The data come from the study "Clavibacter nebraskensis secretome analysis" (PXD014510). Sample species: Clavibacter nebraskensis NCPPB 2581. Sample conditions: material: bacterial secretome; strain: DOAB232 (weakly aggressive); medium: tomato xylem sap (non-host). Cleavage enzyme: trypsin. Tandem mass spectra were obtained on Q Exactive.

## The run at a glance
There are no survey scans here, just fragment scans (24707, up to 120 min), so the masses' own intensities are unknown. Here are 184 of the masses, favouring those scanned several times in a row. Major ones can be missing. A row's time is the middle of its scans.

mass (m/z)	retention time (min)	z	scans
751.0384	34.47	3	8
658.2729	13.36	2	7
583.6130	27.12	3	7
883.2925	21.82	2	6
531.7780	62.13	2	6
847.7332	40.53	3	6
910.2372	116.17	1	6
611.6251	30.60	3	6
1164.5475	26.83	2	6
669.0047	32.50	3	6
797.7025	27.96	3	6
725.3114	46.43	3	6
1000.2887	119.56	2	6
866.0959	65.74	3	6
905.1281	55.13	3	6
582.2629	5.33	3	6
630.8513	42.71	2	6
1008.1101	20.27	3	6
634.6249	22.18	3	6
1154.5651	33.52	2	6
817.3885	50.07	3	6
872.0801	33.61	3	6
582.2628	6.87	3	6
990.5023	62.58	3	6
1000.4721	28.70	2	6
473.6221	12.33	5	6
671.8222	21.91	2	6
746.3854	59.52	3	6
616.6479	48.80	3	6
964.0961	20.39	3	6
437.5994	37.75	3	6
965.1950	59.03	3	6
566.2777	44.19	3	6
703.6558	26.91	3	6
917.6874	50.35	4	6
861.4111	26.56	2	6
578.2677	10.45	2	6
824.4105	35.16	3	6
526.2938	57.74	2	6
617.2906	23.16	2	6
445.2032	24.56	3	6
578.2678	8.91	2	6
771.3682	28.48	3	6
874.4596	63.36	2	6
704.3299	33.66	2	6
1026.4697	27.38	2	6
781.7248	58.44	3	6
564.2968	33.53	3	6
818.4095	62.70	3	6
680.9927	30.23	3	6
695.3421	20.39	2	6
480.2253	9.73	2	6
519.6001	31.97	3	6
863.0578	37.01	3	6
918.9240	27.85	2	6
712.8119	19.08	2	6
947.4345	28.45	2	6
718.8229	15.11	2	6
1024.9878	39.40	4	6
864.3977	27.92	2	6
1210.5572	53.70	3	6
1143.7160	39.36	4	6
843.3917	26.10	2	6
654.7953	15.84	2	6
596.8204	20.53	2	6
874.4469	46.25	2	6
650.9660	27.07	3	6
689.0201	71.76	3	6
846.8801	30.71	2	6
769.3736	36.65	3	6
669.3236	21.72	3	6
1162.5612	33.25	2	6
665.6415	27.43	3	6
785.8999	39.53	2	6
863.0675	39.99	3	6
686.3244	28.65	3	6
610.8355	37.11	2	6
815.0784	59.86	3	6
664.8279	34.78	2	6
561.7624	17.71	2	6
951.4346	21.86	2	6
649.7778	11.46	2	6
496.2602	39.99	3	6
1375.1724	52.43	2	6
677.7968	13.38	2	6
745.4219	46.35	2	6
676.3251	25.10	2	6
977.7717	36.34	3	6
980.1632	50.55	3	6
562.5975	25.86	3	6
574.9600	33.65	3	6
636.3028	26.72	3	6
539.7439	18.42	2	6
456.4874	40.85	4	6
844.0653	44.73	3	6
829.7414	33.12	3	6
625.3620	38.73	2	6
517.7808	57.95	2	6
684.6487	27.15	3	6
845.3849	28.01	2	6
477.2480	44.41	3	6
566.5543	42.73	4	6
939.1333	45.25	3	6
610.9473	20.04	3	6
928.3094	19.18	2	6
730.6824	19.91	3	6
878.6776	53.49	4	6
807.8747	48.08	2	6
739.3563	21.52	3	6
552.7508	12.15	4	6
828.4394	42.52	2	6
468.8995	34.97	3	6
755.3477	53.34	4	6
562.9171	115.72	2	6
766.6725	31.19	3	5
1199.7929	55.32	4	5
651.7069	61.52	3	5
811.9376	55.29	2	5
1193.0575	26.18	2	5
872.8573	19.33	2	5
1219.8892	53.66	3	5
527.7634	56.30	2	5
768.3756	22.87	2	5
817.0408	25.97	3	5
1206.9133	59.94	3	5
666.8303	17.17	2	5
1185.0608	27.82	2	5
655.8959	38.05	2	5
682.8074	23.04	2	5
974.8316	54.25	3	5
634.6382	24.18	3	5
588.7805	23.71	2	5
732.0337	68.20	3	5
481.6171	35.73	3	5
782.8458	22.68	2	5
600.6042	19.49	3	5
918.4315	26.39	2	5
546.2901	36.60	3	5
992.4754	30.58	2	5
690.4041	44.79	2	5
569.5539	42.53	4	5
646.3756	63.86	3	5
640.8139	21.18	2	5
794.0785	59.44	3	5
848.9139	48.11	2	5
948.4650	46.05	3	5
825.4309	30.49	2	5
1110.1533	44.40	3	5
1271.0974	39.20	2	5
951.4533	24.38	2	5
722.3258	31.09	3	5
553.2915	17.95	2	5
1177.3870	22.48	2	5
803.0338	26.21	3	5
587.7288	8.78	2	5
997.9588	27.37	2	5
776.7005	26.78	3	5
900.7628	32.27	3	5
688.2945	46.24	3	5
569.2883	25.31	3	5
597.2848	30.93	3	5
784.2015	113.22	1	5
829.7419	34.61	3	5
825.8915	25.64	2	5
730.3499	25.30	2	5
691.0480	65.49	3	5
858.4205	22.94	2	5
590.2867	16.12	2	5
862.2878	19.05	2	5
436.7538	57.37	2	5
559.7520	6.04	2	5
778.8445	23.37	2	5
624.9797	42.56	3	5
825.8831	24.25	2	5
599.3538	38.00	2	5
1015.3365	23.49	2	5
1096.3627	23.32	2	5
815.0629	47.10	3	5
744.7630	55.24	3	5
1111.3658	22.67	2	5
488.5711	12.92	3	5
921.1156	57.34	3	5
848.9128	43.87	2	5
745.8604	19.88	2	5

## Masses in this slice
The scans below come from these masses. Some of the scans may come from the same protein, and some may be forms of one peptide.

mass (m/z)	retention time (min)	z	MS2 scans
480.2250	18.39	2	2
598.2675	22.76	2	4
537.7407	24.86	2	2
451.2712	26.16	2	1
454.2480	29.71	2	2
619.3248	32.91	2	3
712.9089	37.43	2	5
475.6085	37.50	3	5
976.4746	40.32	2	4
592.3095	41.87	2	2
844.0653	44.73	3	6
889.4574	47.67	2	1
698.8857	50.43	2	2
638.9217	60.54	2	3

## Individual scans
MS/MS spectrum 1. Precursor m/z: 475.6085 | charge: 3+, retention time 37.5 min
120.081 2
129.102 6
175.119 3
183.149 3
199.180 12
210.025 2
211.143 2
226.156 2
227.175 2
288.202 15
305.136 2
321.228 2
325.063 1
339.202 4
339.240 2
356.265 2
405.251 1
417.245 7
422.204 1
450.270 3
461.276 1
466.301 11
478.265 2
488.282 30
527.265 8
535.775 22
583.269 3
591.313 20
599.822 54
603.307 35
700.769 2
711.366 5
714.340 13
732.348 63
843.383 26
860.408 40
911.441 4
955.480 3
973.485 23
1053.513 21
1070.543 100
Match: LIKPLQEDAELR
Posterior probability: 99%
Annotation: y1+ (175.12), internal-PL-CO (183.15), a2+ (199.18), internal-PL (211.14), internal-KP (226.16), b2+ (227.18), y2+ (288.20), internal-PLQ (339.20), internal-IKP (339.24), y3+ (417.25), y4+ (488.28), y9-NH3++ (527.27), y9++ (535.78), internal-PLQED (583.27), y10-NH3++ (591.31), y10++ (599.82), y5+ (603.31), y6-H2O+ (714.34), y6+ (732.35), y7-NH3+ (843.38), y7+ (860.41), y8-H2O+ (955.48), y8+ (973.49), y9-NH3+ (1053.51), y9+ (1070.54)

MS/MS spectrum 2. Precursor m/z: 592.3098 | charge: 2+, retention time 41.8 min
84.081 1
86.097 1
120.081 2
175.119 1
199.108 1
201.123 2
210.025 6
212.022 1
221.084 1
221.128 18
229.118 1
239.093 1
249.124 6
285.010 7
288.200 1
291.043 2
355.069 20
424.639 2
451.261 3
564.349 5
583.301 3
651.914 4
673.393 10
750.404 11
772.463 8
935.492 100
Match: TFANGELYIR
Posterior probability: 99%
Annotation: L/I immonium (86.10), F immonium (120.08), y1+ (175.12), a2+ (221.13), b2+ (249.12), y2+ (288.20), y3+ (451.26), y4+ (564.35), prec-H2O++ (583.30), y6+ (750.40), y8+ (935.49)

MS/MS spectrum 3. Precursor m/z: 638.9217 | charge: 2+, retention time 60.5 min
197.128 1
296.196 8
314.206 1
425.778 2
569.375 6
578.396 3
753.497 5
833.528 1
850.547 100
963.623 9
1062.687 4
Match: LTVLPIAPLLAR
Posterior probability: 90%
Annotation: b2-H2O+ (197.13), b3-H2O+ (296.20), b3+ (314.21), y8++ (425.78), y5+ (569.38), y7+ (753.50), y8-NH3+ (833.53), y8+ (850.55), y9+ (963.62), y10+ (1062.69)

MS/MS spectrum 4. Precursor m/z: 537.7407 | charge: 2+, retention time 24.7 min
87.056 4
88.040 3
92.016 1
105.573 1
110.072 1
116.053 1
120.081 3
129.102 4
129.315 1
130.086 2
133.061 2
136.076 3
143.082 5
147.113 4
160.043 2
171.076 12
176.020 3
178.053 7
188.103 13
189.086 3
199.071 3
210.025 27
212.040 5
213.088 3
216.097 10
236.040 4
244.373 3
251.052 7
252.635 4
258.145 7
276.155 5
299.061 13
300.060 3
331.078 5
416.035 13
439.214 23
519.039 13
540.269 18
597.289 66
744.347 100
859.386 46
Match: NTDFGTYEK
Posterior probability: 99%
Annotation: a1+ (87.06), D immonium (88.04), F immonium (120.08), y1-H2O+ (129.10), y1-NH3+ (130.09), Y immonium (136.08), y1+ (147.11), a2+ (188.10), b2-NH3+ (199.07), b2+ (216.10), y2-H2O+ (258.15), y2+ (276.16), y3+ (439.21), y4+ (540.27), y5+ (597.29), y6+ (744.35), y7+ (859.39)

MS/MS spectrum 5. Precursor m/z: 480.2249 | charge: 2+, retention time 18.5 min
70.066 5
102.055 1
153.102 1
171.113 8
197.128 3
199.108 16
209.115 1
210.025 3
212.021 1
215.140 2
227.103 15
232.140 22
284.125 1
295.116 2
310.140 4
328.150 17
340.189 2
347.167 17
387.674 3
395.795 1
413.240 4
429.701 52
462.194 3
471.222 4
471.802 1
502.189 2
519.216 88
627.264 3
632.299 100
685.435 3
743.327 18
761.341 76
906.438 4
Match: TPEIGDDGR
Posterior probability: 99%
Annotation: P immonium (70.07), E immonium (102.06), a2+ (171.11), b2+ (199.11), internal-PE (227.10), y2+ (232.14), b3-H2O+ (310.14), b3+ (328.15), internal-PEI (340.19), y3+ (347.17), y8++ (429.70), y4+ (462.19), prec-H2O++ (471.22), y5-NH3+ (502.19), y5+ (519.22), internal-PEIGDD (627.26), y6+ (632.30), y7-H2O+ (743.33), y7+ (761.34)

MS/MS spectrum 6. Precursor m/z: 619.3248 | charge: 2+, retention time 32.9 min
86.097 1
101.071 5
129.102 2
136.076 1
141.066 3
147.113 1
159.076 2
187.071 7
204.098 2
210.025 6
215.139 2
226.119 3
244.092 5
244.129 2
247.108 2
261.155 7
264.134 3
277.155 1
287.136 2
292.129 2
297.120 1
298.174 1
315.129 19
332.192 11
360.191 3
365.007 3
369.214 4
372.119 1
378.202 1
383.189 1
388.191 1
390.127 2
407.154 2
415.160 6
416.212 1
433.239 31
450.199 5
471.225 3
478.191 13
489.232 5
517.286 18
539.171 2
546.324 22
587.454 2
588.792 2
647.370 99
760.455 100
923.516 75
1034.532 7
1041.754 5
Match: ADQYITLTANK
Posterior probability: 99%
Annotation: L/I immonium (86.10), Q immonium (101.07), y1-H2O+ (129.10), Y immonium (136.08), y1+ (147.11), a2+ (159.08), b2+ (187.07), internal-IT (215.14), internal-DQ (244.09), y2-NH3+ (244.13), y2+ (261.16), internal-QY-CO (264.13), internal-YI (277.16), a3+ (287.14), internal-QY (292.13), b3-H2O+ (297.12), b3+ (315.13), y3+ (332.19), internal-YIT-H2O (360.19), internal-YIT (378.20), internal-DQY (407.15), y4-NH3+ (416.21), y4+ (433.24), a4+ (450.20), b4+ (478.19), y9-H2O++ (517.29), y5+ (546.32), y6+ (647.37), y7+ (760.46), y8+ (923.52)

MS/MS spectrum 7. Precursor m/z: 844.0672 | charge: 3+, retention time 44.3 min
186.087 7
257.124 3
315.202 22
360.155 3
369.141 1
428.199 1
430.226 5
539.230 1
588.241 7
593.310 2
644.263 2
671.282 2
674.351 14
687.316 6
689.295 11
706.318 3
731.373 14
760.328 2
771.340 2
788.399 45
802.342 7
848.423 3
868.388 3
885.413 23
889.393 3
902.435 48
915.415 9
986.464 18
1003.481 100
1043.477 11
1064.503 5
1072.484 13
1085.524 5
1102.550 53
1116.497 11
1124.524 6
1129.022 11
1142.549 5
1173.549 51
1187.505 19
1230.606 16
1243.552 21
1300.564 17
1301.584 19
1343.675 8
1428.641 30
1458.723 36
Match: GQAEGTYEHVDLQVTNGGPFDPAK
Posterior probability: 99%
Annotation: b2+ (186.09), b3+ (257.12), y3+ (315.20), internal-PFD (360.16), b4-NH3+ (369.14), y4+ (430.23), y6+ (674.35), b7-H2O+ (689.30), b13-NH3++ (706.32), y7+ (731.37), y8+ (788.40), y9-NH3+ (885.41), y9+ (902.44), y10-NH3+ (986.46), y10+ (1003.48), y20-NH3++ (1064.50), b10+ (1072.48), y11-NH3+ (1085.52), y11+ (1102.55), y21-NH3++ (1129.02), b11+ (1187.51), y12+ (1230.61), b12+ (1300.56), b13+ (1428.64), y14+ (1458.72)

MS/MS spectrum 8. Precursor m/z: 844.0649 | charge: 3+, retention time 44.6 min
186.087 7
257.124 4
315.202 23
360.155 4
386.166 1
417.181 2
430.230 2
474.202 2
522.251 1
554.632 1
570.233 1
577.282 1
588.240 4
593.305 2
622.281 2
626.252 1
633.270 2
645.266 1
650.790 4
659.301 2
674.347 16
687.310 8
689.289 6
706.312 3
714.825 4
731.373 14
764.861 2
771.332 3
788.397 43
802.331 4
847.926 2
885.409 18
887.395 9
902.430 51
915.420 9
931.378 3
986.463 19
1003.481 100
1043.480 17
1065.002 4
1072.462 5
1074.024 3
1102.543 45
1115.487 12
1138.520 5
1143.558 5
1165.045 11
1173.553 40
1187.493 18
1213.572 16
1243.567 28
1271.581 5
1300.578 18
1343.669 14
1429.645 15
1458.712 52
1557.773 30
Same precursor as scan 7 and at about the same time. Recurring here: scan 7's y4+, y6+, y7+, y8+, y9+, y10+, y11+ and y14+.
Match: GQAEGTYEHVDLQVTNGGPFDPAK
Posterior probability: 99%
Annotation: b2+ (186.09), b3+ (257.12), y3+ (315.20), internal-PFD (360.16), b4+ (386.17), y4+ (430.23), b12++ (650.79), y6+ (674.35), b7-H2O+ (689.29), b13-NH3++ (706.31), b13++ (714.83), y7+ (731.37), y8+ (788.40), y16++ (847.93), y9-NH3+ (885.41), y9+ (902.43), y10-NH3+ (986.46), y10+ (1003.48), b10+ (1072.46), y11+ (1102.54), b11+ (1187.49), y12-NH3+ (1213.57), b12+ (1300.58), y13+ (1343.67), y14+ (1458.71), y15+ (1557.77)

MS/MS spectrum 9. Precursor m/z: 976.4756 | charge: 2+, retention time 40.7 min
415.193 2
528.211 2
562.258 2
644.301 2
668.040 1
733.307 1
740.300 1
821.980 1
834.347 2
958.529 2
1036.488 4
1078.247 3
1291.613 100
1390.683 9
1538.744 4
Match: NSNVFVPGTPNYEASVEK
Posterior probability: 60%
Annotation: b4+ (415.19), b5+ (562.26), b6-NH3+ (644.30), y9+ (1036.49), y12+ (1291.61), y13+ (1390.68)

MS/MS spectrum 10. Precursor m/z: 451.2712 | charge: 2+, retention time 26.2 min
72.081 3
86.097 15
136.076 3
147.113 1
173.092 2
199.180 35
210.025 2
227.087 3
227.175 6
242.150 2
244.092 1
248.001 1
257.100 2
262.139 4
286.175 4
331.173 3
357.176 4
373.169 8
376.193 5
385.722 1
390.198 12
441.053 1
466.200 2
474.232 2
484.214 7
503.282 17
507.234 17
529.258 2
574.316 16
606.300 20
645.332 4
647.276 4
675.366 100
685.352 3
Match: LITAIQDK
Posterior probability: 95%
Annotation: L/I immonium (86.10), y1+ (147.11), internal-TA (173.09), a2+ (199.18), b2+ (227.18), internal-IQ (242.15), internal-QD (244.09), y2+ (262.14), internal-ITA (286.18), internal-IQD (357.18), y3-NH3+ (373.17), y7-H2O++ (385.72), y3+ (390.20), y4+ (503.28), y5+ (574.32), y6+ (675.37)
Looks chimeric with: HSSTAYVVMSNR, 3+, precursor 451.22. Ions: y3+ (376.19), b5+ (484.21), y4+ (507.23), y5+ (606.30), b6+ (647.28)

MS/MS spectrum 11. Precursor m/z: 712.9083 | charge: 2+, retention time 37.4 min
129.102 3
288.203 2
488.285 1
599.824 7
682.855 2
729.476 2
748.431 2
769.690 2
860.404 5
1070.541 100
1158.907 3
The same neutral mass as scan 1, in a different charge state and at about the same time. The peaks in common include that scan's y2+, y4+, y7+, y9+ and y10++.
Match: LIKPLQEDAELR
Posterior probability: 90%
Annotation: y2+ (288.20), y4+ (488.29), y10++ (599.82), y7+ (860.40), y9+ (1070.54)

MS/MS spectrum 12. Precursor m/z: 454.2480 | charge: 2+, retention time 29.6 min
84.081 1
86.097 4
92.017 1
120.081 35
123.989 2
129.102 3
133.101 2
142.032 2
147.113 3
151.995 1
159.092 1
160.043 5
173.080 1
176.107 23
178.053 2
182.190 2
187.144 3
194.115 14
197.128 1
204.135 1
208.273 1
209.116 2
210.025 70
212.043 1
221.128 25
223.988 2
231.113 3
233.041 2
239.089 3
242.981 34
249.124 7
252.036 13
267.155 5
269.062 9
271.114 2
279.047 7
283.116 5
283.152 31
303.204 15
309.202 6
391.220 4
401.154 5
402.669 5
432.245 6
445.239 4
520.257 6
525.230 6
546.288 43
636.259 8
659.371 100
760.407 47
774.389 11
Match: FTINEGVK
Posterior probability: 99%
Annotation: K-NH3 immonium (84.08), L/I immonium (86.10), F immonium (120.08), y1-H2O+ (129.10), y1+ (147.11), a2+ (221.13), b2-H2O+ (231.11), b2+ (249.12), y3+ (303.20), y4+ (432.25), prec-H2O++ (445.24), y5+ (546.29), y6+ (659.37)

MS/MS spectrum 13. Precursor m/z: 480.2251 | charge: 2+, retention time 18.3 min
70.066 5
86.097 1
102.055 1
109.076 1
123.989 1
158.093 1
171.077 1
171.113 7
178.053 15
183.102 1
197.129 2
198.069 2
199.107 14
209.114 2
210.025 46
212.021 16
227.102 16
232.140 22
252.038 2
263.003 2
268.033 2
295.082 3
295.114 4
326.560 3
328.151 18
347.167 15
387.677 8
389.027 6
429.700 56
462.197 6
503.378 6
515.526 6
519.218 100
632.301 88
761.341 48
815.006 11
Same precursor as scan 5 and at about the same time. Shared peaks include that scan's b3+, y2+, y3+, y4+, y5+, y6+, y7+ and y8++.
Match: TPEIGDDGR
Posterior probability: 99%
Annotation: P immonium (70.07), L/I immonium (86.10), E immonium (102.06), y1-NH3+ (158.09), a2+ (171.11), b2+ (199.11), internal-PE (227.10), y2+ (232.14), b3+ (328.15), y3+ (347.17), y8++ (429.70), y4+ (462.20), y5+ (519.22), y6+ (632.30), y7+ (761.34)

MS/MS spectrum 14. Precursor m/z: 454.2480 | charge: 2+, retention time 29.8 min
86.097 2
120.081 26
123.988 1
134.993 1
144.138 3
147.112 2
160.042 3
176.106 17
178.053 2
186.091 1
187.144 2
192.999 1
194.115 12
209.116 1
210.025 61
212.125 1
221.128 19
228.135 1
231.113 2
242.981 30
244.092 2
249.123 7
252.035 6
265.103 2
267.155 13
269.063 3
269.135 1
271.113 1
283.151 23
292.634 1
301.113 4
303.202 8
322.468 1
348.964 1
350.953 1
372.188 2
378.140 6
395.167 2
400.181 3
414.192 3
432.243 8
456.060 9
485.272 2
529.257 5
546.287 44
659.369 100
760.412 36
Same precursor as scan 12 and at about the same time. The peaks in common include that scan's b2+, y1+, y3+, y4+, y5+ and y6+.
Match: FTINEGVK
Posterior probability: 99%
Annotation: L/I immonium (86.10), F immonium (120.08), y1+ (147.11), a2+ (221.13), internal-IN (228.14), b2-H2O+ (231.11), internal-NE (244.09), b2+ (249.12), internal-NEG (301.11), y3+ (303.20), internal-NEGV (400.18), y4+ (432.24), y5-NH3+ (529.26), y5+ (546.29), y6+ (659.37), y7+ (760.41)

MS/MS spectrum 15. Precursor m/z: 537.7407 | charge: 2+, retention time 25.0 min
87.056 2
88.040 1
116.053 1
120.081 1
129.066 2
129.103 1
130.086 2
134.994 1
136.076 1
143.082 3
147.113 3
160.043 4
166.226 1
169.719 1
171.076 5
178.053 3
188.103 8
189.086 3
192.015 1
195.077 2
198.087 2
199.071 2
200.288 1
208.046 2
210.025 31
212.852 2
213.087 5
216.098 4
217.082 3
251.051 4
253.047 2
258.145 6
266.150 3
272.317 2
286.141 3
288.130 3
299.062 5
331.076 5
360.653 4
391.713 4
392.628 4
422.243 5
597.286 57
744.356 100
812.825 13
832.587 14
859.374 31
Same precursor as scan 4 and at about the same time. Recurring here: that scan's b2+, y1+, y5+, y6+ and y7+.
Match: NTDFGTYEK
Posterior probability: 99%
Annotation: a1+ (87.06), D immonium (88.04), F immonium (120.08), y1-H2O+ (129.10), y1-NH3+ (130.09), Y immonium (136.08), y1+ (147.11), a2+ (188.10), internal-TD-CO (189.09), b2-H2O+ (198.09), b2-NH3+ (199.07), b2+ (216.10), internal-TD (217.08), y2-H2O+ (258.15), y5+ (597.29), y6+ (744.36), y7+ (859.37)

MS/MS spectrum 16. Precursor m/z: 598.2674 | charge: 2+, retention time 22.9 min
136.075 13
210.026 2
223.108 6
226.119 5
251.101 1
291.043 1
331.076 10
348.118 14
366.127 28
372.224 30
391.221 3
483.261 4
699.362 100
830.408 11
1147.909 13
Match: YSDMPTEPQK
Posterior probability: 90%
Annotation: Y immonium (136.08), a2+ (223.11), internal-PQ (226.12), b2+ (251.10), b3-H2O+ (348.12), b3+ (366.13), y3+ (372.22), y6+ (699.36), y7+ (830.41)

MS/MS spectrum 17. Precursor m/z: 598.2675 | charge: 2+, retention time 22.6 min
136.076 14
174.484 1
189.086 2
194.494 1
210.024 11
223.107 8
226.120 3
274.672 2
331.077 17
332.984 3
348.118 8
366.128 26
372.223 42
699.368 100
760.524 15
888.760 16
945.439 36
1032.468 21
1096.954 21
Same precursor as scan 16 and at about the same time. The peaks in common include that scan's b3+, y3+ and y6+.
Match: YSDMPTEPQK
Posterior probability: 99%
Annotation: Y immonium (136.08), a2+ (223.11), internal-PQ (226.12), b3-H2O+ (348.12), b3+ (366.13), y3+ (372.22), y6+ (699.37), y8+ (945.44), y9+ (1032.47)

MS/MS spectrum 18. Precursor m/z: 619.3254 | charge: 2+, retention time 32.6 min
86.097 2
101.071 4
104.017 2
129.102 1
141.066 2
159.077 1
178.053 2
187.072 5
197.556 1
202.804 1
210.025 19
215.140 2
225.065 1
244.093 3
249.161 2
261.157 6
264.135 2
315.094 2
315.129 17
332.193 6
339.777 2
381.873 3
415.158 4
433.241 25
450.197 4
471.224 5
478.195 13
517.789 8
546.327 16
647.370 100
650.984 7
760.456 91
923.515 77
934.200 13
Same precursor as scan 6 and at about the same time. The peaks in common include scan 6's b4+, y2+, y3+, y4+, y5+, y6+, y7+ and y8+.
Match: ADQYITLTANK
Posterior probability: 99%
Annotation: L/I immonium (86.10), Q immonium (101.07), y1-H2O+ (129.10), a2+ (159.08), b2+ (187.07), internal-IT (215.14), internal-DQ (244.09), y2+ (261.16), b3+ (315.13), y3+ (332.19), y4+ (433.24), a4+ (450.20), b4+ (478.20), y9-NH3++ (517.79), y5+ (546.33), y6+ (647.37), y7+ (760.46), y8+ (923.52)

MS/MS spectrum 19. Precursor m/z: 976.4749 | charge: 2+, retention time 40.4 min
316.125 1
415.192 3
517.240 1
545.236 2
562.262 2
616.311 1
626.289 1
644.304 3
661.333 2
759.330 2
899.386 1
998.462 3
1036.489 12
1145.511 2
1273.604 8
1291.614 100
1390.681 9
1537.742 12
Match: NSNVFVPGTPNYEASVEK
Posterior probability: 90%
Annotation: b3+ (316.13), b4+ (415.19), b5-NH3+ (545.24), b5+ (562.26), b6-NH3+ (644.30), b6+ (661.33), y9+ (1036.49), y12+ (1291.61), y13+ (1390.68), y14+ (1537.74)

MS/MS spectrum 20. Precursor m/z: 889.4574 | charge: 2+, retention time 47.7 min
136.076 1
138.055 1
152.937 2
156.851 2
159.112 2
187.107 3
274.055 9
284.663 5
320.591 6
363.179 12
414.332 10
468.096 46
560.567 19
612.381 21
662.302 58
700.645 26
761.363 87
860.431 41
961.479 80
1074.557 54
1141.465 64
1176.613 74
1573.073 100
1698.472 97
Match: SVLDSTTLTVVSPDMGR
Posterior probability: 90%
Annotation: a2+ (159.11), b2+ (187.11), y3+ (363.18), y6+ (662.30), y7+ (761.36), y8+ (860.43), y9+ (961.48), y10+ (1074.56)

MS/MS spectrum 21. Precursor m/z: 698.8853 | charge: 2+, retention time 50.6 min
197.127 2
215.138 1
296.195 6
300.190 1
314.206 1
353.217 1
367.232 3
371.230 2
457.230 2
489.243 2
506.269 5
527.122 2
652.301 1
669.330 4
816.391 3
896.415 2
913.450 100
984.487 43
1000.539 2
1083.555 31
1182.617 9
Match: ITVVAPFYPYAR
Posterior probability: 99%
Annotation: b2-H2O+ (197.13), b2+ (215.14), b3-H2O+ (296.20), internal-TVV (300.19), b3+ (314.21), internal-VVAP (367.23), internal-TVVA (371.23), y7++ (457.23), y4-NH3+ (489.24), y4+ (506.27), y5-NH3+ (652.30), y5+ (669.33), y6+ (816.39), y7+ (913.45), y8+ (984.49), y9+ (1083.56), y10+ (1182.62)

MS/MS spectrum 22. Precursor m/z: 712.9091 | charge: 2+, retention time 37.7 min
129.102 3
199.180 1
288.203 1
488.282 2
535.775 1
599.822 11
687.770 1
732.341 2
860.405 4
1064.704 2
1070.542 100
Same neutral mass as scan 1, at another charge and at about the same time. Shared peaks include that scan's y2+, y4+, y6+, y7+, y9+, y9++ and y10++.
Match: LIKPLQEDAELR
Posterior probability: 99%
Annotation: a2+ (199.18), y2+ (288.20), y4+ (488.28), y9++ (535.78), y10++ (599.82), y6+ (732.34), y7+ (860.41), y9+ (1070.54)

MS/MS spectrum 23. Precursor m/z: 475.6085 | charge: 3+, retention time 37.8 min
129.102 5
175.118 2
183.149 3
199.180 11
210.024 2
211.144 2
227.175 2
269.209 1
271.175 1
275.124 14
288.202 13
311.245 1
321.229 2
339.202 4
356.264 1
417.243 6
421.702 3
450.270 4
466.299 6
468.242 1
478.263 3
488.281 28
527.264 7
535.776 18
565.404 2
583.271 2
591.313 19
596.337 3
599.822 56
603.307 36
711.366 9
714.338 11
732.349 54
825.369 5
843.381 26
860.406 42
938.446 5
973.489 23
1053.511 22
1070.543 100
Same precursor as scan 1 and at about the same time. Shared peaks include scan 1's y4+, y5+, y6+, y7+, y8+, y9+, y9++ and y10++.
Match: LIKPLQEDAELR
Posterior probability: 99%
Annotation: y1+ (175.12), internal-PL-CO (183.15), a2+ (199.18), internal-PL (211.14), b2+ (227.18), y2-NH3+ (271.18), y2+ (288.20), internal-PLQ (339.20), y3+ (417.24), y7-H2O++ (421.70), internal-PLQE (468.24), y4+ (488.28), y9-NH3++ (527.26), y9++ (535.78), b5+ (565.40), internal-PLQED (583.27), y10-NH3++ (591.31), y10++ (599.82), y5+ (603.31), y6-H2O+ (714.34), y6+ (732.35), y7-NH3+ (843.38), y7+ (860.41), y8+ (973.49), y9-NH3+ (1053.51), y9+ (1070.54)

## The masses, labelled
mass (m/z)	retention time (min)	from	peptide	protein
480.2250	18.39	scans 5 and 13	TPEIGDDGR	Peptide ABC transporter, substrate-binding protein (A0AAI9EJS1)
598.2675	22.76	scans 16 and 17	YSDMPTEPQK	Peptide ABC transporter, substrate-binding protein (A0AAI9EJS1)
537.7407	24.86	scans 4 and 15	NTDFGTYEK	Peptide ABC transporter, substrate-binding protein (A0AAI9EJS1)
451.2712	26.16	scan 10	LITAIQDK	Peptide ABC transporter, substrate-binding protein (A0AAI9EJS1)
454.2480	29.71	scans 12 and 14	FTINEGVK	Peptide ABC transporter, substrate-binding protein (A0AAI9EJS1)
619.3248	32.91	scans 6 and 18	ADQYITLTANK	Peptide ABC transporter, substrate-binding protein (A0AAI9EJS1)
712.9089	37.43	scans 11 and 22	LIKPLQEDAELR	Peptide ABC transporter, substrate-binding protein (A0AAI9EJS1)
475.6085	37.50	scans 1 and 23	LIKPLQEDAELR	Peptide ABC transporter, substrate-binding protein (A0AAI9EJS1)
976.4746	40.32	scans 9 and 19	NSNVFVPGTPNYEASVEK	Peptide ABC transporter, substrate-binding protein (A0AAI9EJS1)
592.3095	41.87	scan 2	TFANGELYIR	prsA
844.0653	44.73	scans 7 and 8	GQAEGTYEHVDLQVTNGGPFDPAK	Peptide ABC transporter, substrate-binding protein (A0AAI9EJS1)
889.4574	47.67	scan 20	SVLDSTTLTVVSPDMGR	prsA
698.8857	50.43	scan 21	ITVVAPFYPYAR	prsA
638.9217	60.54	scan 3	LTVLPIAPLLAR	prsA

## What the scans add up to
- Scans 1, 4, 5, 6, 7, 8, 10, 11, 12, 13, 14, 15, 16, 17, 18, 19, 22 and 23: 9 peptides of Peptide ABC transporter, substrate-binding protein (CMN_02153, A0AAI9EJS1). These scans cover residues 84-92, 102-109, 171-179, 224-231, 249-258, 272-282, 340-363 and 391-420 of its 609 residues. Scan 9 may belong here too.
- Scans 2, 3, 20 and 21: 4 peptides of Ribose-phosphate pyrophosphokinase (prsA, A0AAI9EL61). These scans cover residues 42-51, 93-104, 165-181 and 295-306 of its 325 residues.